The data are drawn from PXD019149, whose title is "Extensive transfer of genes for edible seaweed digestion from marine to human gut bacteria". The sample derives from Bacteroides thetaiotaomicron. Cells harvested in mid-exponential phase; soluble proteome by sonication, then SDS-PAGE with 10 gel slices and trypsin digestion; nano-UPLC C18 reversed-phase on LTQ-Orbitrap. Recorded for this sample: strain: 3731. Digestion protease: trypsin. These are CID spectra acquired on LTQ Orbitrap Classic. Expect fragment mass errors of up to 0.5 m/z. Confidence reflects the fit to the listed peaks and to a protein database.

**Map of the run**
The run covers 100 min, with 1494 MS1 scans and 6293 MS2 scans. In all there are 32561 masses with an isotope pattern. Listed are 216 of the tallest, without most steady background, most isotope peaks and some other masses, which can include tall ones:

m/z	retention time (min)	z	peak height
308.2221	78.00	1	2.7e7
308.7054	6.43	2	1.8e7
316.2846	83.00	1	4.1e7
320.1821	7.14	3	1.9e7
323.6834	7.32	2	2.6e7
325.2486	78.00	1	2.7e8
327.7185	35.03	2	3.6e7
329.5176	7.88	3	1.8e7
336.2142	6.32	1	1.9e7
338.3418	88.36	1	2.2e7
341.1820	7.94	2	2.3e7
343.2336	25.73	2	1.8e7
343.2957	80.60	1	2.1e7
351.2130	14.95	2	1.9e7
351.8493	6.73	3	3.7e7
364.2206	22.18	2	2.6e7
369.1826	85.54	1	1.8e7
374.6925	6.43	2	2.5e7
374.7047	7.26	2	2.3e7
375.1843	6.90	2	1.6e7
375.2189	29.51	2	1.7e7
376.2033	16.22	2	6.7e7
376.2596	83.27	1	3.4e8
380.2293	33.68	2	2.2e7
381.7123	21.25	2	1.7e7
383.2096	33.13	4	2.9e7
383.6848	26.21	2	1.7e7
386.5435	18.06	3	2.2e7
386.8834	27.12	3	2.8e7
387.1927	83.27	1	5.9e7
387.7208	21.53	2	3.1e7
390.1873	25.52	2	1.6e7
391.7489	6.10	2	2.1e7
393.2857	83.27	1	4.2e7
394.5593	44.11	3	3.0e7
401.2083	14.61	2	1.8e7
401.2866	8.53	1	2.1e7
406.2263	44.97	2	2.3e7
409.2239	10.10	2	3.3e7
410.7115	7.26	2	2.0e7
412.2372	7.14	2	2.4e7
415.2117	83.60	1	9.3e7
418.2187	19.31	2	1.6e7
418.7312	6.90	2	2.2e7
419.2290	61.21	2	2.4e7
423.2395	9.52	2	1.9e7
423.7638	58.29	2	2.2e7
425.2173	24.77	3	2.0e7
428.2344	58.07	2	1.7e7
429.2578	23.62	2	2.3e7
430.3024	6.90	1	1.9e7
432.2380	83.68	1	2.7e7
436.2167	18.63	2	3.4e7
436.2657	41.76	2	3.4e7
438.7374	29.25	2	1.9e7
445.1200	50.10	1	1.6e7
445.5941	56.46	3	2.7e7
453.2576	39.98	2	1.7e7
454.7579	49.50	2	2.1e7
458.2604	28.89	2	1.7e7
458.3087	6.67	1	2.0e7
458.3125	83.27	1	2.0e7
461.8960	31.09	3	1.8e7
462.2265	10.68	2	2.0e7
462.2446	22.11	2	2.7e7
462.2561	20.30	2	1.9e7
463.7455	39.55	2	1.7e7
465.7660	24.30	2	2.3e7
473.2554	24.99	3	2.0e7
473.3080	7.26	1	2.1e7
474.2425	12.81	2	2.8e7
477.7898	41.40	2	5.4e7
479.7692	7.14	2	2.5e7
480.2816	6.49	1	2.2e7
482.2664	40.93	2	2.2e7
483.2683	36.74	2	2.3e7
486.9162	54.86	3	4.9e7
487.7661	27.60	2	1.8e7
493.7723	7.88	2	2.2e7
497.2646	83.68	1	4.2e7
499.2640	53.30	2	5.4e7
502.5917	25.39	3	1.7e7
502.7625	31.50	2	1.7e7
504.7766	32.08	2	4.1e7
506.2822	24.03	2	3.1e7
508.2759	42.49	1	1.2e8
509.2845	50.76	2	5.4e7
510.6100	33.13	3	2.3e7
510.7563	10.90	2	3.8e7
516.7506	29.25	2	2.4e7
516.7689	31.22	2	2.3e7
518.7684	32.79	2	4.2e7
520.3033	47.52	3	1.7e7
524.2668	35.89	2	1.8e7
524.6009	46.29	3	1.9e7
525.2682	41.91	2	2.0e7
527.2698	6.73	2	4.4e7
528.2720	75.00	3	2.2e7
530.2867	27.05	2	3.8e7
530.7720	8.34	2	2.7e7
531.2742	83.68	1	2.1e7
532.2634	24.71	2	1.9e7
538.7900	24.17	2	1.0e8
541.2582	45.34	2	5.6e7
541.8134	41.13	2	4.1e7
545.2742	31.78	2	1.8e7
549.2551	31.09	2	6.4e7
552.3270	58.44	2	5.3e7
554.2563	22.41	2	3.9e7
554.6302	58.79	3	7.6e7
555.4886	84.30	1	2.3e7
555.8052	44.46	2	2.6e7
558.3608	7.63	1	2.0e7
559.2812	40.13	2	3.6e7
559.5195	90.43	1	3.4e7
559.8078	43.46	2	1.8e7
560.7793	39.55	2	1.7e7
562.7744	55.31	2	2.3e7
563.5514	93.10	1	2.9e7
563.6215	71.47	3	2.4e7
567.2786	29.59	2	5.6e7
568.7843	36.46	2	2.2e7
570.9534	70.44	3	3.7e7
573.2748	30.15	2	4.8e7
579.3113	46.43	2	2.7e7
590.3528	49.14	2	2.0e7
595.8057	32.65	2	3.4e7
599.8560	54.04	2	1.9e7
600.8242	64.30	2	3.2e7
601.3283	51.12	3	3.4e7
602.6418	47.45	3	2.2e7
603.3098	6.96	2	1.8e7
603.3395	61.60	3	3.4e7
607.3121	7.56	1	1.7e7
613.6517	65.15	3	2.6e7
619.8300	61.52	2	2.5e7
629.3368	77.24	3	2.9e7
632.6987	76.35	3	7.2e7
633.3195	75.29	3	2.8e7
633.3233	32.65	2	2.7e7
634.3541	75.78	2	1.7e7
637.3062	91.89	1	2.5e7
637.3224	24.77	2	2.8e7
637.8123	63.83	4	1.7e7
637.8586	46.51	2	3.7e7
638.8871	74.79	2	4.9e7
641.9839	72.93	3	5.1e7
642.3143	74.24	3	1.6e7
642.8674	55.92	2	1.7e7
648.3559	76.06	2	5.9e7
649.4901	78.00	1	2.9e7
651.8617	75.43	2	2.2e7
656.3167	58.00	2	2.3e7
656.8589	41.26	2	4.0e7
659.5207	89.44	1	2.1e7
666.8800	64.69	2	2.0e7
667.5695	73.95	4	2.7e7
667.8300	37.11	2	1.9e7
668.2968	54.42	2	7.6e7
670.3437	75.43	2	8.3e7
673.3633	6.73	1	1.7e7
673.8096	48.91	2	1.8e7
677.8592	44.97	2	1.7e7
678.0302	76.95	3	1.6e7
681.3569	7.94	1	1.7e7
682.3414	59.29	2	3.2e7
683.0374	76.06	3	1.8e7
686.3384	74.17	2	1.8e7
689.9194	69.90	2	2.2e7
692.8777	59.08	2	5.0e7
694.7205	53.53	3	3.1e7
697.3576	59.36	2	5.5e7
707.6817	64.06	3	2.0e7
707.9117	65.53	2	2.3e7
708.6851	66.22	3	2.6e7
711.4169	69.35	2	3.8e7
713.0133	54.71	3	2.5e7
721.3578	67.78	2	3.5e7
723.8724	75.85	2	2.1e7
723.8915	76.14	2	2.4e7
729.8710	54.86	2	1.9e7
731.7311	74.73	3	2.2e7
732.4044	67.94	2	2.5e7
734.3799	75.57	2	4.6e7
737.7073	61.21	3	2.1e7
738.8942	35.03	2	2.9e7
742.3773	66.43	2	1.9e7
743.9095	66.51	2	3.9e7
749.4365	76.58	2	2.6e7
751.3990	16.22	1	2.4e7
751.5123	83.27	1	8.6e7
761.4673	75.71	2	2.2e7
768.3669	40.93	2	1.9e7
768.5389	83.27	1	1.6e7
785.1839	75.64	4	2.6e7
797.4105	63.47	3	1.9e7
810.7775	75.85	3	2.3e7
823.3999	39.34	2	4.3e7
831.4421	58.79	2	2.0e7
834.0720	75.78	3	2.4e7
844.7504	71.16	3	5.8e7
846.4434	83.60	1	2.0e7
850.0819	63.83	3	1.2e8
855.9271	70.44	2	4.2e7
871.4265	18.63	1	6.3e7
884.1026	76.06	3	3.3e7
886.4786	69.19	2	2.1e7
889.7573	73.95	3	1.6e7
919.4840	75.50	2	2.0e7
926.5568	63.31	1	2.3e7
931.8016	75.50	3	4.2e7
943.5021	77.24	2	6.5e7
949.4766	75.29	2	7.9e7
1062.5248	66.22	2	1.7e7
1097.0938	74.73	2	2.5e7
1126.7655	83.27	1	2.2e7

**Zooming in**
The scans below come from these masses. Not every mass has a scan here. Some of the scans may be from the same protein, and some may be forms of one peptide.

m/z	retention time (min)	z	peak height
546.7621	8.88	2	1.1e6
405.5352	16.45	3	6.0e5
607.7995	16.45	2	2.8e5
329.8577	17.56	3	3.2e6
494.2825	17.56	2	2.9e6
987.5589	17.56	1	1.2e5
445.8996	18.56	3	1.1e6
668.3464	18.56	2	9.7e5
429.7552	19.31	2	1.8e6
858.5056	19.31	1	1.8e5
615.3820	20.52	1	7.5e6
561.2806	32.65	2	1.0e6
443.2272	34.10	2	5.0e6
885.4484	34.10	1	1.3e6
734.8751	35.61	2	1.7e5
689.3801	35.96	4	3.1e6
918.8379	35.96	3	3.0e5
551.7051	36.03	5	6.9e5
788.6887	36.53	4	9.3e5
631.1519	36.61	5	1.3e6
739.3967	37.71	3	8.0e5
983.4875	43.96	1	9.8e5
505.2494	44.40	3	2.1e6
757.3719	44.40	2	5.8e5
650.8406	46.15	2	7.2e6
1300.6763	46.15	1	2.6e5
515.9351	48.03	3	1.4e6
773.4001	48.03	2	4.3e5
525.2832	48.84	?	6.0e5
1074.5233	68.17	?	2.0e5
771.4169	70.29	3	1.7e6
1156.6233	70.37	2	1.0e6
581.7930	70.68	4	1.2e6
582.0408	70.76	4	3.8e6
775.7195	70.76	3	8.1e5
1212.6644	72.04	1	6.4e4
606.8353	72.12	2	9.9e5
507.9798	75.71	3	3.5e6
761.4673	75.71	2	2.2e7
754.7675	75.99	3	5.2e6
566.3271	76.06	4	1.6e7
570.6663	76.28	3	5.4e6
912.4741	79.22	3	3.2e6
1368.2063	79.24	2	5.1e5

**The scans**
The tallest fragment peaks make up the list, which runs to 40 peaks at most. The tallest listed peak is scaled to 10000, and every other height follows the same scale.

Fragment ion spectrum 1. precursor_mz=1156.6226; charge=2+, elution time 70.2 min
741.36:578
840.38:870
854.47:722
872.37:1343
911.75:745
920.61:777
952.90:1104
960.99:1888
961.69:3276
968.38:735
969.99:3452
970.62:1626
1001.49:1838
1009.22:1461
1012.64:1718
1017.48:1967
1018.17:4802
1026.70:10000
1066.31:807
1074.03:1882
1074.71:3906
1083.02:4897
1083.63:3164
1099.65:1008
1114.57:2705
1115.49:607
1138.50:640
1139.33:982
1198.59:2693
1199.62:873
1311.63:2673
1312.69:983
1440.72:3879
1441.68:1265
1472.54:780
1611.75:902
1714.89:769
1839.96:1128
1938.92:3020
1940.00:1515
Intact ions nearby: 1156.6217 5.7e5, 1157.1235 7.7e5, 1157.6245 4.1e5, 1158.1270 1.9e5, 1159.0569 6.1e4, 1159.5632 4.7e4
Peak annotations: 872.37: y8; 1001.49: y9 +E; 1114.57: y10 +L; 1472.54: y14; 1714.89: y16 +NK; 840.38: b8; 1012.64: b10 +GD; 1099.65: b11 +S; 1198.59: b12 +V; 1311.63: b13 +L; 1440.72: b14 +E; 1611.75: b16 +GN; 1839.96: b18 +DL; 920.61: b18^2; 1938.92: b19 +V; 969.99: b19^2; 1026.70: b20^2 +I; 1083.02: b21^2 +I; 854.47: y8-H2O; 1115.49: y10 isotope; 1199.62: b12 isotope; 1312.69: b13 isotope; 1441.68: b14 isotope; 1940.00: b19 isotope
Top candidate: VTAINVNKGDSVLEGNDLVIIE
Estimated confidence: very strong, 99%

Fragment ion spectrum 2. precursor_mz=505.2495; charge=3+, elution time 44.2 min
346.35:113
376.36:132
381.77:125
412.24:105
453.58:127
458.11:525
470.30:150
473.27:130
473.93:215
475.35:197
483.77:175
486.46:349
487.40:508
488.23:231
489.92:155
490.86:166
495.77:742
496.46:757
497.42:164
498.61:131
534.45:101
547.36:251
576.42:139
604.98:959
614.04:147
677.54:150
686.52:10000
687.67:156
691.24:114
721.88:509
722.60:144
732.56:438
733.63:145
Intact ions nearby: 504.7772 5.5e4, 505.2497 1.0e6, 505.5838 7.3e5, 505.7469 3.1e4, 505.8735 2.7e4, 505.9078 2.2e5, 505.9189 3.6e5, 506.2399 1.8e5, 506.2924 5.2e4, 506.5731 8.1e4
Peak annotations: 473.93: y9^2; 547.36: y10^2 +F; 604.98: y11^2 +D; 686.52: y12^2 +Y; 458.11: y12^3; 721.88: y13^2 +A
Top candidate: AAYDFALAN[Deamidated]GM[Oxidation]KPK
Estimated confidence: strong, 95%

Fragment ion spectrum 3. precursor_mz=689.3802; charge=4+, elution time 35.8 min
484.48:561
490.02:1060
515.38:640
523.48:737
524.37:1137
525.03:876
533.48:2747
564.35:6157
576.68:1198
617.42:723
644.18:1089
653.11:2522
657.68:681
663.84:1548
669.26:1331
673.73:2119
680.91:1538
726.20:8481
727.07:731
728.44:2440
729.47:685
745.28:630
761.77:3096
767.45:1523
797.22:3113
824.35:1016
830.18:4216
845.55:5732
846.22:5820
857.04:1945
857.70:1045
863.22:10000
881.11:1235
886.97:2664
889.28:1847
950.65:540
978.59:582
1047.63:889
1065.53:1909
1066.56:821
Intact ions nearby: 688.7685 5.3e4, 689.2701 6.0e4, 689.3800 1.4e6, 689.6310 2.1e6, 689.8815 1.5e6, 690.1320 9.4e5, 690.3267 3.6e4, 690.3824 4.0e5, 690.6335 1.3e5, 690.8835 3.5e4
Peak annotations: 728.44: y8; 576.68: y12^2; 726.20: y15^2 +PTT; 484.48: y15^3; 761.77: y16^2 +A; 797.22: y17^2 +A; 845.55: y18^2 +P; 564.35: y18^3; 889.28: y19^2 +S; 830.18: y25^3; 863.22: y26^3 +V; 523.48: b5; 767.45: b7 +PM[Oxidation]; 978.59: b9 +PN; 490.02: b9^2; 1065.53: b10 +S; 533.48: b10^2; 617.42: b12^2 +PA; 653.11: b13^2 +A; 1047.63: b10-H2O; 729.47: y8 isotope; 1066.56: b10 isotope
Top candidate: PAVVRPM[Oxidation]PNSPAAPTTPVVKPAAPSTGK
Estimated confidence: strong, 90%

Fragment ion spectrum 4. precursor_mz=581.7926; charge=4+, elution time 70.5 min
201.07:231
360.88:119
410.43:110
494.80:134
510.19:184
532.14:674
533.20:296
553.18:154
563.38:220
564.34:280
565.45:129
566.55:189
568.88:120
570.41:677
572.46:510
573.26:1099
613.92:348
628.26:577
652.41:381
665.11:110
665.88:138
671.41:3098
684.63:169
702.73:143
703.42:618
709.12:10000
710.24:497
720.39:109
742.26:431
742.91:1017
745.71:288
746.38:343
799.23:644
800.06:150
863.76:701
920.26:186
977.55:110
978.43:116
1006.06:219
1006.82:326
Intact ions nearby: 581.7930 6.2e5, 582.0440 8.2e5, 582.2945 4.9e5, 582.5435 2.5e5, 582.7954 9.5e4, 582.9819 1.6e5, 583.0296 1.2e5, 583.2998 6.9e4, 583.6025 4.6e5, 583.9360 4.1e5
Peak annotations: 799.23: y14^2; 863.76: y15^2 +E; 613.92: y16^3 +I; 1006.06: y18^2 +GD; 671.41: y18^3; 709.12: y19^3 +I; 201.07: b2 +VT
Top candidate: VTIGDIEDNIAHVEVNGTHYK
Estimated confidence: very strong, 99%

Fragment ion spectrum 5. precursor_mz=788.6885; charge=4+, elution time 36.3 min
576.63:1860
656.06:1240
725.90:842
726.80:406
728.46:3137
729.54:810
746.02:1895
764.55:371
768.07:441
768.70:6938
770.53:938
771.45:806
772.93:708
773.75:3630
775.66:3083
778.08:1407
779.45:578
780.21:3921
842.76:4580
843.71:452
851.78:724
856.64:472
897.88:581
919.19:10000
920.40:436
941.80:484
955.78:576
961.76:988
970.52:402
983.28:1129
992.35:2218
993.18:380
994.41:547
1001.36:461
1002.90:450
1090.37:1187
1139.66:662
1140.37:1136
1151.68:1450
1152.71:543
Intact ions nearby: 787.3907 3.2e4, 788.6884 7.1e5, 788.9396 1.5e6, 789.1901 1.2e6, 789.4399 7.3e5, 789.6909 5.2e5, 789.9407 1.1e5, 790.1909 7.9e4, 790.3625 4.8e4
Compared with scan 3, this peptide measures about 397.23 Da heavier. The peaks in common include that scan's y8, y12^2 and y15^2. Moved by the same mass, divided by the ion's charge: scan 3's b13^2 to 851.78 (b17^2 here).
Peak annotations: 728.46: y8; 856.64: y9 +K; 1151.68: y12 +PVV; 576.63: y12^2; 725.90: y15^2 +PTT; 919.19: y28^3; 961.76: y29^3 +K; 764.55: b8; 851.78: b17^2; 1001.36: b20^2 +PTT; 1090.37: b22-H2O^2; 1139.66: b23-H2O^2; 729.54: y8 isotope; 1152.71: y12 isotope
Top candidate: TAPKPAVVRPM[Oxidation]PNSPAAPTTPVVKPAAPSTGK
Estimated confidence: strong, 90%

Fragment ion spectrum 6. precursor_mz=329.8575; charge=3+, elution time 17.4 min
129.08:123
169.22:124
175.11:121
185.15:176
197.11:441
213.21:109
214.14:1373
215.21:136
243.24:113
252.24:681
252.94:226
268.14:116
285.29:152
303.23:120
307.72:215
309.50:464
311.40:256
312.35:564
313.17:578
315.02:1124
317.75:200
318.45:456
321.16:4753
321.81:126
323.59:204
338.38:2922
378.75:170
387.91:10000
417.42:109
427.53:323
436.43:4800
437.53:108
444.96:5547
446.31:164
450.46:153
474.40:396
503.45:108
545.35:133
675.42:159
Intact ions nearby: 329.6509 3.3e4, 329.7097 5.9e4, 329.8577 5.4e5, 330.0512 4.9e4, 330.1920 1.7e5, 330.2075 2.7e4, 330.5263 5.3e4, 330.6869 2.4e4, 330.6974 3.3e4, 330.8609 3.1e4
Peak annotations: 252.24: y4^2; 338.38: y6^2 +GD; 387.91: y7^2 +V; 444.96: y8^2 +N; 214.14: b2 +VN; 313.17: b3 +V; 197.11: b2-NH3
Top candidate: VNVGDTVKR
Estimated confidence: very strong, 99%

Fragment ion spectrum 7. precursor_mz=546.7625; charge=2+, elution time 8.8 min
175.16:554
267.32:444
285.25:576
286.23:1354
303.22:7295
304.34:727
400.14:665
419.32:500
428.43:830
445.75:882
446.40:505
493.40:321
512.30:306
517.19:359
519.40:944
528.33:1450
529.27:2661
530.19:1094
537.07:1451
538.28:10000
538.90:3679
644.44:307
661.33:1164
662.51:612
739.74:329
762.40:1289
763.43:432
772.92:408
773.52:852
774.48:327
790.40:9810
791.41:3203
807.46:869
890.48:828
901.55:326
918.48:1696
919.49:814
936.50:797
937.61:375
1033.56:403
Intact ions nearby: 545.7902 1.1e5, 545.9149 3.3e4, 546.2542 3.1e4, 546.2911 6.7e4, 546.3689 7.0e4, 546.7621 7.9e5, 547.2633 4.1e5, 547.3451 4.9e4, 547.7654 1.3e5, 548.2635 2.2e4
Peak annotations: 175.16: y1 +R; 303.22: y2 +Q; 807.46: y6; 936.50: y7 +E; 286.23: b2 +RE; 400.14: b3 +N; 661.33: b5 +FN; 790.40: b6 +E; 918.48: b7 +Q; 285.25: y2-H2O; 528.33: y4-H2O; 644.44: b5-NH3; 773.52: b6-NH3; 901.55: b7-NH3; 519.40: a4; 762.40: a6; 890.48: a7; 529.27: b4-H2O or y4-NH3; 662.51: b5 isotope; 774.48: b6-NH3 isotope; 791.41: b6 isotope; 937.61: y7 isotope
Top candidate: RENFNEQR
Estimated confidence: very strong, 99%

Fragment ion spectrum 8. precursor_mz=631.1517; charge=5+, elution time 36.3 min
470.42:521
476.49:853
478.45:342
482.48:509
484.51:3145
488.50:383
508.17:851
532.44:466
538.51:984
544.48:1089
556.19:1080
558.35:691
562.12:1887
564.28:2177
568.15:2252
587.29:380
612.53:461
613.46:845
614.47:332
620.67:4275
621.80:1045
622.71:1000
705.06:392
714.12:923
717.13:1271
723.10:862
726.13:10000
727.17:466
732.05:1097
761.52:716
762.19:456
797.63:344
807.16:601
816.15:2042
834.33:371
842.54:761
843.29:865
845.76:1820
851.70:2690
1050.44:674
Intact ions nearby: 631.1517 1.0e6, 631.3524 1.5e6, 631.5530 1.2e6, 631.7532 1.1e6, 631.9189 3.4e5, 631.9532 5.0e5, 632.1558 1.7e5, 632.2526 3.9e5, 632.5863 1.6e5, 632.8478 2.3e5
Compared with scan 3, the neutral mass is about 397.23 Da heavier. Shared peaks include scan 3's y15^2, y16^2, y18^2 and y18^3. Moved by the same mass, divided by the ion's charge: scan 3's b10^2 to 732.05 (b14^2 here), b12^2 to 816.15 (b16^2 here), b13^2 to 851.70 (b17^2 here).
Peak annotations: 726.13: y15^2; 761.52: y16^2 +A; 508.17: y16^3; 845.76: y18^2 +PA; 564.28: y18^3; 732.05: b14^2; 816.15: b16^2 +PA; 544.48: b16^3; 851.70: b17^2 +A; 568.15: b17^3; 842.54: b17-H2O^2
Top candidate: TAPKPAVVRPM[Oxidation]PNSPAAPTTPVVKPAAPSTGK
Estimated confidence: weak, 60%

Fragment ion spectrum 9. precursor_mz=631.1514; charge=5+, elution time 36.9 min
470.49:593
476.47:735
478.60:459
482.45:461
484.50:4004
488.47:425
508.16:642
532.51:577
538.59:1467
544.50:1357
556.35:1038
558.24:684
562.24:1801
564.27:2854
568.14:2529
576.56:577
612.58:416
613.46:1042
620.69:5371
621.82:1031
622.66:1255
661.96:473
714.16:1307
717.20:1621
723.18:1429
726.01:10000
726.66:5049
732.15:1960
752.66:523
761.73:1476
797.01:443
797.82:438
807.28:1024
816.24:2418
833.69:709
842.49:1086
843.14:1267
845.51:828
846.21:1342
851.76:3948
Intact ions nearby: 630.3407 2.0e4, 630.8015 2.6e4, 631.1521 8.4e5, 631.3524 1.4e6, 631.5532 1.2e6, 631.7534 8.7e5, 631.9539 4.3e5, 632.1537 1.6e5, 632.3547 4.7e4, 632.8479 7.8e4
Against scan 3, the neutral mass is about 397.23 Da heavier. Recurring here: that scan's y15^2, y16^2, y18^2 and y18^3. Shifted by that mass, divided by the ion's charge: scan 3's b10^2 to 732.15 (b14^2 here), b12^2 to 816.24 (b16^2 here), b13^2 to 851.76 (b17^2 here).
Peak annotations: 726.01: y15^2; 761.73: y16^2 +A; 845.51: y18^2 +PA; 564.27: y18^3; 732.15: b14^2; 816.24: b16^2 +PA; 544.50: b16^3; 851.76: b17^2 +A; 842.49: b17-H2O^2
Top candidate: TAPKPAVVRPM[Oxidation]PNSPAAPTTPVVKPAAPSTGK
Estimated confidence: weak, 60%

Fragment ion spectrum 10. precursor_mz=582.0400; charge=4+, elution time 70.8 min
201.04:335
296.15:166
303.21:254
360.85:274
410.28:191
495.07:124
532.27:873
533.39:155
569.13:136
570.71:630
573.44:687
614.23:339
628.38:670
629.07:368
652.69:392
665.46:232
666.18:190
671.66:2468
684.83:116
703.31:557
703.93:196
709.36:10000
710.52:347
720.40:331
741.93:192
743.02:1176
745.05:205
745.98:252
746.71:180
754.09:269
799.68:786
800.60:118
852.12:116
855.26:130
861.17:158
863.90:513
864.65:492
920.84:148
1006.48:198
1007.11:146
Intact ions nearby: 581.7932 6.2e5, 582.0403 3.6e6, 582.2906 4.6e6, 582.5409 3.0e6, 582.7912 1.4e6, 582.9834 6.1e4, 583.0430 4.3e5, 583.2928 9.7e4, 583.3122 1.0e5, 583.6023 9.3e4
Relative to scan 4, the neutral mass is about 0.99 Da heavier. Recurring here: scan 4's b2, y14^2, y15^2, y16^3, y18^3 and y19^3.
Peak annotations: 303.21: y5^2; 720.40: y6 +N[Deamidated]; 360.85: y6^2; 628.38: y11^2; 799.68: y14^2 +DNI; 863.90: y15^2 +E; 614.23: y16^3 +I; 671.66: y18^3 +GD; 709.36: y19^3 +I; 743.02: y20^3 +T; 201.04: b2 +VT; 754.09: b14^2; 745.05: b14-H2O^2
Top candidate: VTIGDIEDNIAHVEVN[Deamidated]GTHYK
Estimated confidence: strong, 95%

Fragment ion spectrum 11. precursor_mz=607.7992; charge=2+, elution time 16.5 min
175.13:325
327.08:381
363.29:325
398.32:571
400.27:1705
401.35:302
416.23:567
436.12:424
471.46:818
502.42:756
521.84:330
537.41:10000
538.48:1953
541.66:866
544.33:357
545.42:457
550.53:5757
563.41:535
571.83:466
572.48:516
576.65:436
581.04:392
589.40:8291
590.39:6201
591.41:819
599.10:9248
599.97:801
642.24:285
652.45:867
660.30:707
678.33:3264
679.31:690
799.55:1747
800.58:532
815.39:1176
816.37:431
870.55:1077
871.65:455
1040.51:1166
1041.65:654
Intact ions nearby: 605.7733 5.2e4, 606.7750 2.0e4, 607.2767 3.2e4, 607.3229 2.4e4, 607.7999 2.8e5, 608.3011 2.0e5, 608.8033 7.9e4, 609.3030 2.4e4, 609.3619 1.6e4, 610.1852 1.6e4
Peak annotations: 175.13: y1 +R; 537.41: y4 +HPK; 652.45: y5 +D; 799.55: y6 +F; 870.55: y7 +A; 471.46: y8^2 +A; 521.84: y9^2 +T; 550.53: y10^2 +G; 416.23: b5; 563.41: b6 +F; 678.33: b7 +D; 815.39: b8 +H; 1040.51: b10 +PK; 398.32: b5-H2O; 545.42: b6-H2O; 660.30: b7-H2O; 400.27: y3 or y6^2; 599.10: prec-H2O^2; 538.48: y4 isotope; 679.31: b7 isotope; 800.58: y6 isotope; 816.37: b8 isotope; 871.65: y7 isotope; 1041.65: b10 isotope
Top candidate: N[Deamidated]GTAAFDHPKR
Estimated confidence: very strong, 98%

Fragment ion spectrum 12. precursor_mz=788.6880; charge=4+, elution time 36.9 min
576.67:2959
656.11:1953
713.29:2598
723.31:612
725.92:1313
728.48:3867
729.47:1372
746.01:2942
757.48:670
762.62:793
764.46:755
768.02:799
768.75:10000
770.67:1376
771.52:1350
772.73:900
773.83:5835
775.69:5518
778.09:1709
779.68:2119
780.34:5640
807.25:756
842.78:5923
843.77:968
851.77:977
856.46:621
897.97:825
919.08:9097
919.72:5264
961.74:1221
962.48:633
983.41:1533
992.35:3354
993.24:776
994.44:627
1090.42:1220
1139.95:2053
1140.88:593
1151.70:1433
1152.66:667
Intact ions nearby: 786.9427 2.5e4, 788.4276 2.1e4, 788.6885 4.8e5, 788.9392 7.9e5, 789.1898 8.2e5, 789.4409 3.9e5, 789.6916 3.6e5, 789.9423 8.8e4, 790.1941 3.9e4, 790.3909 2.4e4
The same precursor as scan 5. Shared peaks include scan 5's b17^2, y8, y9, y12, y12^2, y15^2, y28^3 and y29^3.
Peak annotations: 728.48: y8; 856.46: y9 +K; 1151.70: y12 +PVV; 576.67: y12^2; 725.92: y15^2 +PTT; 919.08: y28^3; 961.74: y29^3 +K; 764.46: b8; 780.34: b15^2; 851.77: b17^2 +AA; 729.47: y8 isotope; 1152.66: y12 isotope
Top candidate: TAPKPAVVRPM[Oxidation]PNSPAAPTTPVVKPAAPSTGK
Estimated confidence: strong, 90%

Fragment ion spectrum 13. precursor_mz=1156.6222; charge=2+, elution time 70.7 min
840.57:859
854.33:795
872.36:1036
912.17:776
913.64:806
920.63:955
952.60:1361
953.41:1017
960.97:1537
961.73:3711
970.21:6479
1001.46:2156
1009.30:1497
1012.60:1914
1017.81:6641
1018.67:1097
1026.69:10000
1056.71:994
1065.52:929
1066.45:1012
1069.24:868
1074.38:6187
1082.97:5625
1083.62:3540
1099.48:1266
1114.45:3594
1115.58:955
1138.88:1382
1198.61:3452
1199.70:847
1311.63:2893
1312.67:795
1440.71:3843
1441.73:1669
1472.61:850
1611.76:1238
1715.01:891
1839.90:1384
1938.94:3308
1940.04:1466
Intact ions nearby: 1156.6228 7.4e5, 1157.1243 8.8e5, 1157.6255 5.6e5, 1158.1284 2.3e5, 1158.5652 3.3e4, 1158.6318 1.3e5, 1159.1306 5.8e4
The same precursor as scan 1. Shared peaks include scan 1's b19^2, b20^2, b21^2, y8, y9, y10, y14 and y16.
Peak annotations: 872.36: y8; 1001.46: y9 +E; 1114.45: y10 +L; 1472.61: y14; 1715.01: y16 +NK; 1056.71: y20^2; 840.57: b8; 1012.60: b10 +GD; 1099.48: b11 +S; 1198.61: b12 +V; 1311.63: b13 +L; 1440.71: b14 +E; 1611.76: b16 +GN; 1839.90: b18 +DL; 920.63: b18^2; 1938.94: b19 +V; 970.21: b19^2; 1026.69: b20^2 +I; 1082.97: b21^2 +I; 854.33: y8-H2O; 1115.58: y10 isotope; 1199.70: b12 isotope; 1312.67: b13 isotope; 1441.73: b14 isotope; 1940.04: b19 isotope
Top candidate: VTAINVNKGDSVLEGNDLVIIE
Estimated confidence: very strong, 99%

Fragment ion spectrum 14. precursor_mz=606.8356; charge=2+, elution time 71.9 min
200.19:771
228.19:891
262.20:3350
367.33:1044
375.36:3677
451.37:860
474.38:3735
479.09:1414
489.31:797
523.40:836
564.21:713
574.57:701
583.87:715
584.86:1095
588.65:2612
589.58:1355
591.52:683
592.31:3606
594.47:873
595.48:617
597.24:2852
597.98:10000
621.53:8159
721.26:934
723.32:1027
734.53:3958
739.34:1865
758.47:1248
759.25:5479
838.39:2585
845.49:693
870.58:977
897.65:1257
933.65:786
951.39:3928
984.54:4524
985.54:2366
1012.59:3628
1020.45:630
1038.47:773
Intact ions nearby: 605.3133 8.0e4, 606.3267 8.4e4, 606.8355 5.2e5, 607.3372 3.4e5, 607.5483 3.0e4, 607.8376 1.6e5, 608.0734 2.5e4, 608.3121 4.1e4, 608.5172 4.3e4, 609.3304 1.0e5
Peak annotations: 262.20: y2 +SR; 375.36: y3 +L; 474.38: y4 +V; 621.53: y5 +F; 734.53: y6 +L; 897.65: y7 +Y; 1012.59: y8 +D; 479.09: b4; 592.31: b5 +L; 739.34: b6 +F; 838.39: b7 +V; 951.39: b8 +L; 1038.47: b9 +S; 574.57: b5-H2O; 721.26: b6-H2O; 933.65: b8-H2O; 1020.45: b9-H2O; 451.37: a4; 564.21: a5; 597.98: prec-H2O^2
Top candidate: LSDYLFVLSR
Estimated confidence: very strong, 99%

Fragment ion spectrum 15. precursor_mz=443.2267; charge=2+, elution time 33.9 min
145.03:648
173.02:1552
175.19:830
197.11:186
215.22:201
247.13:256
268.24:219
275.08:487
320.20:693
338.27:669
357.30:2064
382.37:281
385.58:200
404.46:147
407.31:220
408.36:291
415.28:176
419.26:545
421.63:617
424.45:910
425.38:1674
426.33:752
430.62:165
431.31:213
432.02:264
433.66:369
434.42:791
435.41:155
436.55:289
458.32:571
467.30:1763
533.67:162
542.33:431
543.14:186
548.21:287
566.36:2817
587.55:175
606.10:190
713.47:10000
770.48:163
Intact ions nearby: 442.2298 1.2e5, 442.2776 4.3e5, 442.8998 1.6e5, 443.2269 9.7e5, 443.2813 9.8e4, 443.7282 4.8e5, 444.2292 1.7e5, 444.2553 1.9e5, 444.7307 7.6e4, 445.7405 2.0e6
Peak annotations: 175.19: y1 +R; 338.27: y2 +Y; 467.30: y3 +E; 566.36: y4 +V; 713.47: y5 +F; 357.30: y5^2; 173.02: b2 +TA; 419.26: b4 +FV; 434.42: prec-H2O^2
Top candidate: TAFVEYR
Estimated confidence: very strong, 99%

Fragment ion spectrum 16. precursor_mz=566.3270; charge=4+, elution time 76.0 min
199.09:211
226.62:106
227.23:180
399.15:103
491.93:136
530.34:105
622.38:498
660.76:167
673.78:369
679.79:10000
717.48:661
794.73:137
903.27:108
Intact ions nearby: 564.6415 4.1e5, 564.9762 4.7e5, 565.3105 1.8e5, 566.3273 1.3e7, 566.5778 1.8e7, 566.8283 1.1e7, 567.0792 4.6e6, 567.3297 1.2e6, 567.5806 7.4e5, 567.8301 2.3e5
Peak annotations: 622.38: y16^3; 717.48: y19^3 +LGD; 399.15: b4; 199.09: a2
Top candidate: LLGDYLDIIHTIVPKPIEGR
Estimated confidence: strong, 90%

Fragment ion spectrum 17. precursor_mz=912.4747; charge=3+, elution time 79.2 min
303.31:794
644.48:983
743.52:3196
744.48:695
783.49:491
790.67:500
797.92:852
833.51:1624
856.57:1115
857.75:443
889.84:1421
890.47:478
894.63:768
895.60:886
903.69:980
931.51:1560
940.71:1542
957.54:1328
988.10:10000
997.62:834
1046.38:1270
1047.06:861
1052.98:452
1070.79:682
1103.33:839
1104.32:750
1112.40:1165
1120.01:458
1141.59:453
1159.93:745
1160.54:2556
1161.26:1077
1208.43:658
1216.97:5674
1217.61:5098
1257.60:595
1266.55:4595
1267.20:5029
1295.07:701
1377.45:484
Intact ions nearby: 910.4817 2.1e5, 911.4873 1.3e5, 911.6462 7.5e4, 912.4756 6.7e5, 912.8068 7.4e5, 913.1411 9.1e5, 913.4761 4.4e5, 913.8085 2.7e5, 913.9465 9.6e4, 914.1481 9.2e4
Peak annotations: 303.31: y3 +VGK; 644.48: y6 +DLL; 743.52: y7 +V; 856.57: y8 +I; 957.54: y9 +T; 1070.79: y10 +L; 1112.40: y22^2; 797.92: b16^2; 833.51: b17^2 +A; 889.84: b18^2 +L; 1046.38: b21^2 +TIV; 1160.54: b23^2 +DL; 1216.97: b24^2 +L; 1266.55: b25^2 +V; 1295.07: b26^2 +G; 1103.33: y22-H2O^2; 988.10: b20-H2O^2; 1257.60: b25-H2O^2; 931.51: y18^2 or b19-H2O^2; 940.71: b19^2 or y9-NH3; 744.48: y7 isotope; 857.75: y8 isotope
Top candidate: DGNIITGM[Oxidation]GPGAAM[Oxidation]EFALTIVDLLVGK
Estimated confidence: strong, 90%

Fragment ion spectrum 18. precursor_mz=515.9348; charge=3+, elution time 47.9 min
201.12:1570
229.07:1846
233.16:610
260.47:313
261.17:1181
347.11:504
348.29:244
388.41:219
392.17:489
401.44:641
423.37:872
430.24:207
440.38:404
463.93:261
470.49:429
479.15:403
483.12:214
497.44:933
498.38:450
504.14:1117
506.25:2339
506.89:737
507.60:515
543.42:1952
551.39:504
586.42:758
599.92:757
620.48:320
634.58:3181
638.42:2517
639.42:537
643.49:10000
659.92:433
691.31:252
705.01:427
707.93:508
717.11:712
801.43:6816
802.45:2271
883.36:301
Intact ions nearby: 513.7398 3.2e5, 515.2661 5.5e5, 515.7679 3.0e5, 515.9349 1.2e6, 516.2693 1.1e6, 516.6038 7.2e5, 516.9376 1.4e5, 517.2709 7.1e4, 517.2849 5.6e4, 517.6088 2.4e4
Peak annotations: 620.48: y5; 691.31: y6 +A; 543.42: y10^2; 599.92: y11^2 +I; 643.49: y12^2 +S; 717.11: y13^2 +F; 261.17: b2 +LF; 463.93: b9^2; 634.58: y12-H2O^2; 423.37: y12-H2O^3; 233.16: a2
Top candidate: LFSIGSHLATDQEK
Estimated confidence: very strong, 99%

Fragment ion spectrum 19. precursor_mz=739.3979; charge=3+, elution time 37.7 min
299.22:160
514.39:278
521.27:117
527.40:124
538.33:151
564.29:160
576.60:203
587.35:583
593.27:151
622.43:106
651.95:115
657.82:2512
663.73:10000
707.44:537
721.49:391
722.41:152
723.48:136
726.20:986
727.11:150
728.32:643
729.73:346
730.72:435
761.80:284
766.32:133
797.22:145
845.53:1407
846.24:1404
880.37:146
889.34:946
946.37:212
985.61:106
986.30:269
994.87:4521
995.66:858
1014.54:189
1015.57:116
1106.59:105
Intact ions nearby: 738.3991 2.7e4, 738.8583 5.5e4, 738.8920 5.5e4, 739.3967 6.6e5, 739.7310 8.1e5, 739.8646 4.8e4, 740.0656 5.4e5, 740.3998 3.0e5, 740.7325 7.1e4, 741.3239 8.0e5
Against scan 3, the neutral mass is about 538.32 Da lighter. Recurring here: that scan's y8, y12^2, y15^2, y16^2, y18^2 and y19^2.
Peak annotations: 728.32: y8; 576.60: y12^2; 726.20: y15^2 +PTT; 761.80: y16^2 +A; 845.53: y18^2 +PA; 889.34: y19^2 +S; 994.87: y21^2 +PN; 663.73: y21^3; 707.44: y22^3 +M; 657.82: y21-NH3^3 or y21-H2O^3
Top candidate: PMPNSPAAPTTPVVKPAAPSTGK
Estimated confidence: strong, 90%

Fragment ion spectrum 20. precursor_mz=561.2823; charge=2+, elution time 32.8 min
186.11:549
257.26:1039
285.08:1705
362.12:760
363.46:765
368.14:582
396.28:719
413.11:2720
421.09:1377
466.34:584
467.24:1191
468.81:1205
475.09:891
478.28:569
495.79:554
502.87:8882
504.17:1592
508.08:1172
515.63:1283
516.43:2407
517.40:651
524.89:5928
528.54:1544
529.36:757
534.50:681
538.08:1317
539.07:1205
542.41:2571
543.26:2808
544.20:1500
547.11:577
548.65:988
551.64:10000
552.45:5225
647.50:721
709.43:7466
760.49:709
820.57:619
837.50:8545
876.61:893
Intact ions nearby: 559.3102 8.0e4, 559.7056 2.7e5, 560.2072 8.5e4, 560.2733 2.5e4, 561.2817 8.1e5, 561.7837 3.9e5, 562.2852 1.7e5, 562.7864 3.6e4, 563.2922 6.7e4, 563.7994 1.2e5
Peak annotations: -
Top candidate: unknown

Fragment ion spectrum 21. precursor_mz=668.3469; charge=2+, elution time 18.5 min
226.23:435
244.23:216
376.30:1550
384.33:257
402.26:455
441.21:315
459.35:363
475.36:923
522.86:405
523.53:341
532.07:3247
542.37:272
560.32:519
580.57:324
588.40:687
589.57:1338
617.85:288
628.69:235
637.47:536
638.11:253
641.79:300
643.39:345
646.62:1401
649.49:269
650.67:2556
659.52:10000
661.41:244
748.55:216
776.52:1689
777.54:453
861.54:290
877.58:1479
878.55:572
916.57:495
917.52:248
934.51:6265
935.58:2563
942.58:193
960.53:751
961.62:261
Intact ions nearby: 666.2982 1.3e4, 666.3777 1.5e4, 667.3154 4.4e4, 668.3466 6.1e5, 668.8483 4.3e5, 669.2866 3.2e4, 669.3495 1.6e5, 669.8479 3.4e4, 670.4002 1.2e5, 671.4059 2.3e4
Peak annotations: 376.30: y4; 475.36: y5 +V; 588.40: y6 +L; 776.52: y8 +TS; 877.58: y9 +T; 934.51: y10 +G; 532.07: y11^2 +K; 589.57: y12^2 +D; 617.85: y13^2 +G; 402.26: b4; 459.35: b5 +G; 560.32: b6 +T; 661.41: b7 +T; 748.55: b8 +S; 861.54: b9 +L; 960.53: b10 +V; 244.23: y2-H2O; 916.57: y10-H2O; 384.33: b4-H2O; 441.21: b5-H2O; 542.37: b6-H2O; 643.39: b7-H2O; 942.58: b10-H2O; 659.52: prec-H2O^2; 777.54: y8 isotope; 878.55: y9 isotope; 935.58: y10 isotope; 961.62: b10 isotope
Top candidate: TGDKGTTSLVGGSR
Estimated confidence: very strong, 99%

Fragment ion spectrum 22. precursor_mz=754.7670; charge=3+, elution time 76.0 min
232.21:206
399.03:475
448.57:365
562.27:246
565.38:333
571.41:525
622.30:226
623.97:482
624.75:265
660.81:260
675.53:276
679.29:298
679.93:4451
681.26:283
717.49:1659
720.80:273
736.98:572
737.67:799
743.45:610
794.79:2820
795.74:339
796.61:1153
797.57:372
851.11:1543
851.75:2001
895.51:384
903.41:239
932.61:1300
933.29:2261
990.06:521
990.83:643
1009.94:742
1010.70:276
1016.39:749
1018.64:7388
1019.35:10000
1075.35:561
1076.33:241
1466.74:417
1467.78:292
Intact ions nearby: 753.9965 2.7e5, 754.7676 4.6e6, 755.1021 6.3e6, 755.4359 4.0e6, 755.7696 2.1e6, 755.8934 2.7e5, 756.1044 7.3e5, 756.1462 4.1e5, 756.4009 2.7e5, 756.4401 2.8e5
Peak annotations: 232.21: y2 +GR; 571.41: y5 +PIE; 796.61: y7 +PK; 895.51: y8 +V; 623.97: y11^2 +HTI; 736.98: y13^2 +II; 794.79: y14^2 +D; 851.11: y15^2 +L; 932.61: y16^2 +Y; 622.30: y16^3; 990.06: y17^2 +D; 1018.64: y18^2 +G; 1075.35: y19^2 +L; 717.49: y19^3; 562.27: b5; 903.41: b8 +LDI; 1466.74: b13; 681.26: y6-H2O; 797.57: y7 isotope; 1467.78: b13 isotope
Top candidate: LLGDYLDIIHTIVPKPIEGR
Estimated confidence: very strong, 99%

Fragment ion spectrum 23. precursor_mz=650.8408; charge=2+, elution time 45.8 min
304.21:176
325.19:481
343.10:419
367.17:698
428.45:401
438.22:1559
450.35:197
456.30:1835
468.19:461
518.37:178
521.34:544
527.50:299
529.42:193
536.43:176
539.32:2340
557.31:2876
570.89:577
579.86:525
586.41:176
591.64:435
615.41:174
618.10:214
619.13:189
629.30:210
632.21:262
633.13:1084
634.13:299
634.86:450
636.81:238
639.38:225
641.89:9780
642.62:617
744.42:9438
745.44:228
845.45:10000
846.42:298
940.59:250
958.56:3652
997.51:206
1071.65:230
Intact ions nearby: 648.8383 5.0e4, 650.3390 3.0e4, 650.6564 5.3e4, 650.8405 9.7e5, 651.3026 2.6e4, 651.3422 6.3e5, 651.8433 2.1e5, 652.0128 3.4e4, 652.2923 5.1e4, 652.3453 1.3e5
Peak annotations: 304.21: y2 +ER; 518.37: y4 +DV; 744.42: y6 +PE; 845.45: y7 +T; 958.56: y8 +L; 1071.65: y9 +I; 579.86: y10^2 +S; 343.10: b4; 456.30: b5 +L; 557.31: b6 +T; 997.51: b10; 629.30: y5-H2O; 940.59: y8-H2O; 325.19: b4-H2O; 438.22: b5-H2O; 539.32: b6-H2O; 428.45: a5; 641.89: prec-H2O^2; 745.44: y6 isotope; 846.42: y7 isotope
Top candidate: AASILTPEDVER
Estimated confidence: very strong, 99%

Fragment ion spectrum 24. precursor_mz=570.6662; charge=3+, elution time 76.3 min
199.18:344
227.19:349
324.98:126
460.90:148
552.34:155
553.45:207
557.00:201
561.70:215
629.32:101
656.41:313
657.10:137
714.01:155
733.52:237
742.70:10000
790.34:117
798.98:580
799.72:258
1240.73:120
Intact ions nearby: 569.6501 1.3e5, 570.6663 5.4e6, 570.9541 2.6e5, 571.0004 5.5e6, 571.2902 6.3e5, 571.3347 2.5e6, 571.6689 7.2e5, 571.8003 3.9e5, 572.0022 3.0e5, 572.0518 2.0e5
Against scan 22, this peptide measures about 552.30 Da lighter. Moved by the same mass, divided by the ion's charge: that scan's y16^2 to 656.41 (y11^2 here), y18^2 to 742.70 (y13^2 here), y19^2 to 798.98 (y14^2 here).
Peak annotations: 656.41: y11^2; 742.70: y13^2 +GD; 798.98: y14^2 +L; 227.19: b2 +LL; 790.34: b7; 733.52: y13-H2O^2; 199.18: a2
Top candidate: LLGDYLDIIHTIVPK
Estimated confidence: very strong, 99%

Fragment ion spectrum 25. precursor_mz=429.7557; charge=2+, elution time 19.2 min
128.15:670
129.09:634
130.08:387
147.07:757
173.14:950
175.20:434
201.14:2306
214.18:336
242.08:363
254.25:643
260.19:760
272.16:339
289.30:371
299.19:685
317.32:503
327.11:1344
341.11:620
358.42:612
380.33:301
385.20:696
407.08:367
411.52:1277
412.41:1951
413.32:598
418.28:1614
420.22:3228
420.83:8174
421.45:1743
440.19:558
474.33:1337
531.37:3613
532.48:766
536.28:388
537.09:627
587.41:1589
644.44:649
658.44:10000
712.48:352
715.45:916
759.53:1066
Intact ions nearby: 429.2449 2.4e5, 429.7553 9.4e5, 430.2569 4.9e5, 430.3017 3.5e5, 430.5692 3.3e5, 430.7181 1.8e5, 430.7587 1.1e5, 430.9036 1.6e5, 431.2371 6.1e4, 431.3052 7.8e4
Peak annotations: 147.07: y1 +K; 474.33: y4 +NVN; 587.41: y5 +I; 658.44: y6 +A; 759.53: y7 +T; 380.33: y7^2; 201.14: b2 +VT; 272.16: b3 +A; 385.20: b4 +I; 712.48: b7 +NVN; 254.25: b3-H2O; 173.14: a2; 420.83: prec-H2O^2
Top candidate: VTAINVNK
Estimated confidence: very strong, 99%

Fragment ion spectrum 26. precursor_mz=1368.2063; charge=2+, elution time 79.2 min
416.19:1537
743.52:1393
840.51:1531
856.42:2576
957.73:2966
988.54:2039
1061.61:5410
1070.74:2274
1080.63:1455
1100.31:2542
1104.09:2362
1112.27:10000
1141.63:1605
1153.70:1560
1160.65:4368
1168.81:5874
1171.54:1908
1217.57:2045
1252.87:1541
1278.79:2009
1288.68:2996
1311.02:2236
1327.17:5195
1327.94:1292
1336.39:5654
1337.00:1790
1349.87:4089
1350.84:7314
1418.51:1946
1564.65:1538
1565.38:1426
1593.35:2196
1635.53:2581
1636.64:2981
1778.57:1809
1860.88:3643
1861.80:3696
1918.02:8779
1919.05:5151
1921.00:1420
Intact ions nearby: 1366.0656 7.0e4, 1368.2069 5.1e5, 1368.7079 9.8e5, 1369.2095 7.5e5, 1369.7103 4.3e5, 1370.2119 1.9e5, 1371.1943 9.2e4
Same neutral mass as scan 17, in a different charge state and at about the same time. Recurring here: scan 17's y7, y8, y9, y10 and y22^2.
Peak annotations: 416.19: y4; 743.52: y7 +VDL; 856.42: y8 +I; 957.73: y9 +T; 1070.74: y10 +L; 1141.63: y11 +A; 1288.68: y12 +F; 1564.65: y14 +M[Oxidation]E; 1635.53: y15 +A; 1860.88: y18 +PGA; 1918.02: y19 +G; 1061.61: y21^2 +GM[Oxidation]; 1112.27: y22^2 +T; 1168.81: y23^2 +I; 1311.02: y26^2 +GNI; 1100.31: b12; 1171.54: b13 +A; 1778.57: b18; 1636.64: y15 isotope; 1861.80: y18 isotope; 1919.05: y19 isotope
Top candidate: DGNIITGM[Oxidation]GPGAAM[Oxidation]EFALTIVDLLVGK
Estimated confidence: very strong, 99%

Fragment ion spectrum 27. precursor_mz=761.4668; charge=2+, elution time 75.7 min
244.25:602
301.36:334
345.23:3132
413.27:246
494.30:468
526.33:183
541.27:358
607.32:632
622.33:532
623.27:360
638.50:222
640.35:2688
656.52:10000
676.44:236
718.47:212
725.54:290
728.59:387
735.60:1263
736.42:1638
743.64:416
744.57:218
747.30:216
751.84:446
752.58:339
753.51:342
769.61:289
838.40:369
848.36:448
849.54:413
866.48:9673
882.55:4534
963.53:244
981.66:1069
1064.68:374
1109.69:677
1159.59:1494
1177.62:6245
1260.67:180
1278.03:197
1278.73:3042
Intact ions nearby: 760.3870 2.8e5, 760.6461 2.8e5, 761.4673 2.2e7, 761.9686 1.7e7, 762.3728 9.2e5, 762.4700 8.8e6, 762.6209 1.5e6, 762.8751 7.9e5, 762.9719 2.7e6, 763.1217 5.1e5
Peak annotations: 244.25: y2 +PK; 345.23: y3 +T; 656.52: y6 +PTI; 769.61: y7 +L; 882.55: y8 +L; 981.66: y9 +V; 1109.69: y10 +Q; 676.44: y12^2 +LE; 413.27: b4; 541.27: b5 +Q; 640.35: b6 +V; 753.51: b7 +L; 866.48: b8 +L; 1064.68: b10 +PT; 1177.62: b11 +I; 1278.73: b12 +T; 638.50: y6-H2O; 622.33: b6-H2O; 735.60: b7-H2O; 736.42: b7-NH3; 1159.59: b11-H2O; 1260.67: b12-H2O; 725.54: a7
Top candidate: GLLEQVLLPTITPK
Estimated confidence: very strong, 99%

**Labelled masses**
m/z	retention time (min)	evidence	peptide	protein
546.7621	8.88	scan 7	RENFNEQR	Uncharacterized protein (A0A943DTQ6)
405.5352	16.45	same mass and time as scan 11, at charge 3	N[Deamidated]GTAAFDHPKR	Uncharacterized protein (A0A943DTQ6)
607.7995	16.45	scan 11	N[Deamidated]GTAAFDHPKR	Uncharacterized protein (A0A943DTQ6)
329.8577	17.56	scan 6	VNVGDTVKR	Biotin/lipoyl-binding protein (A0AAP3SLP3)
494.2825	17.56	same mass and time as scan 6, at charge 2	VNVGDTVKR	Biotin/lipoyl-binding protein (A0AAP3SLP3)
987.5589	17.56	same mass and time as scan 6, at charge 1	VNVGDTVKR	Biotin/lipoyl-binding protein (A0AAP3SLP3)
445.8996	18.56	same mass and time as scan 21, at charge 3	TGDKGTTSLVGGSR	Corrinoid adenosyltransferase (Q8A443)
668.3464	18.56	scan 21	TGDKGTTSLVGGSR	Corrinoid adenosyltransferase (Q8A443)
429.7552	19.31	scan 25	VTAINVNK	Biotin/lipoyl-binding protein (A0AAP3SLP3)
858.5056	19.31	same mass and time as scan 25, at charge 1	VTAINVNK	Biotin/lipoyl-binding protein (A0AAP3SLP3)
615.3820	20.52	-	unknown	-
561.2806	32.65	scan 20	unknown	-
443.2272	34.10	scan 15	TAFVEYR	N-acetyltransferase (A0A415M281)
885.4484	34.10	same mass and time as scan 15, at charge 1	TAFVEYR	N-acetyltransferase (A0A415M281)
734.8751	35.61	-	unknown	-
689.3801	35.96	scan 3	PAVVRPM[Oxidation]PNSPAAPTTPVVKPAAPSTGK	Biotin/lipoyl-binding protein (A0AAP3SLP3)
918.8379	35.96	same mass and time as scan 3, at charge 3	PAVVRPM[Oxidation]PNSPAAPTTPVVKPAAPSTGK	Biotin/lipoyl-binding protein (A0AAP3SLP3)
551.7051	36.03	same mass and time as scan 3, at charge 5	PAVVRPM[Oxidation]PNSPAAPTTPVVKPAAPSTGK	Biotin/lipoyl-binding protein (A0AAP3SLP3)
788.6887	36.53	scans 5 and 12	TAPKPAVVRPM[Oxidation]PNSPAAPTTPVVKPAAPSTGK	Biotin/lipoyl-binding protein (A0AAP3SLP3)
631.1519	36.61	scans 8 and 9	TAPKPAVVRPM[Oxidation]PNSPAAPTTPVVKPAAPSTGK (uncertain)	Biotin/lipoyl-binding protein (A0AAP3SLP3), if the peptide is right
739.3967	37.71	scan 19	PMPNSPAAPTTPVVKPAAPSTGK	Biotin/lipoyl-binding protein (A0AAP3SLP3)
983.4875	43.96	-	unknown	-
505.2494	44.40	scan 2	AAYDFALAN[Deamidated]GM[Oxidation]KPK	N-acetyltransferase (A0A415M281)
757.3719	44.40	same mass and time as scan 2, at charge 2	AAYDFALAN[Deamidated]GM[Oxidation]KPK	N-acetyltransferase (A0A415M281)
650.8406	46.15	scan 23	AASILTPEDVER	Corrinoid adenosyltransferase (Q8A443)
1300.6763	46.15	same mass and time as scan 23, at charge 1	AASILTPEDVER	Corrinoid adenosyltransferase (Q8A443)
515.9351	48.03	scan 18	LFSIGSHLATDQEK	Corrinoid adenosyltransferase (Q8A443)
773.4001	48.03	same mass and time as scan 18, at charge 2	LFSIGSHLATDQEK	Corrinoid adenosyltransferase (Q8A443)
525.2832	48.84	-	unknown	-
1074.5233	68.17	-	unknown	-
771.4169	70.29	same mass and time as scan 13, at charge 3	VTAINVNKGDSVLEGNDLVIIE	Biotin/lipoyl-binding protein (A0AAP3SLP3)
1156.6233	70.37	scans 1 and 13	VTAINVNKGDSVLEGNDLVIIE	Biotin/lipoyl-binding protein (A0AAP3SLP3)
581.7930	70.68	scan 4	VTIGDIEDNIAHVEVNGTHYK	Biotin/lipoyl-binding protein (A0AAP3SLP3)
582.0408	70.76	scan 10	VTIGDIEDNIAHVEVN[Deamidated]GTHYK	Biotin/lipoyl-binding protein (A0AAP3SLP3)
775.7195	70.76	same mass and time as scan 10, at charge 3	VTIGDIEDNIAHVEVN[Deamidated]GTHYK	Biotin/lipoyl-binding protein (A0AAP3SLP3)
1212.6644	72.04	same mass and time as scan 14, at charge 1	LSDYLFVLSR	Corrinoid adenosyltransferase (Q8A443)
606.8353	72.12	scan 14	LSDYLFVLSR	Corrinoid adenosyltransferase (Q8A443)
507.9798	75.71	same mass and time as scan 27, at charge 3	GLLEQVLLPTITPK	Uncharacterized protein (A0A943DTQ6)
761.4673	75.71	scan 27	GLLEQVLLPTITPK	Uncharacterized protein (A0A943DTQ6)
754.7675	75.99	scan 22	LLGDYLDIIHTIVPKPIEGR	N-acetyltransferase (A0A415M281)
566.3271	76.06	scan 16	LLGDYLDIIHTIVPKPIEGR	N-acetyltransferase (A0A415M281)
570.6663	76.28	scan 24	LLGDYLDIIHTIVPK	N-acetyltransferase (A0A415M281)
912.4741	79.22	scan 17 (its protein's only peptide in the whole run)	DGNIITGM[Oxidation]GPGAAM[Oxidation]EFALTIVDLLVGK	DJ-1/PfpI family protein (A0A943DMP9) (rests on one peptide)
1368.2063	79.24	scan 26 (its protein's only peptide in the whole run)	DGNIITGM[Oxidation]GPGAAM[Oxidation]EFALTIVDLLVGK	DJ-1/PfpI family protein (A0A943DMP9) (rests on one peptide)

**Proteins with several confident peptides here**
- Scans 1, 3, 4, 5, 6, 10, 12, 13, 19 and 25: 7 peptides of Biotin/lipoyl-binding protein (PO127_24685, A0AAP3SLP3). These scans cover residues 15-35, 44-75, 91-99 and 123-144 of its 144 residues. Scans 8 and 9 may belong here too.
- Scans 2, 15, 16, 22 and 24: 4 peptides of N-acetyltransferase (DW011_08855, A0A415M281). These scans cover residues 38-64 and 73-86 of its 106 residues.
- Scans 7, 11 and 27: 3 peptides of Uncharacterized protein (KHY35_06995, A0A943DTQ6). These scans cover residues 88-101 and 137-155 of its 173 residues.
- Scans 14, 18, 21 and 23: 4 peptides of Corrinoid adenosyltransferase (BT_2760, Q8A443). These scans cover residues 10-23, 67-80, 85-96 and 160-169 of its 187 residues.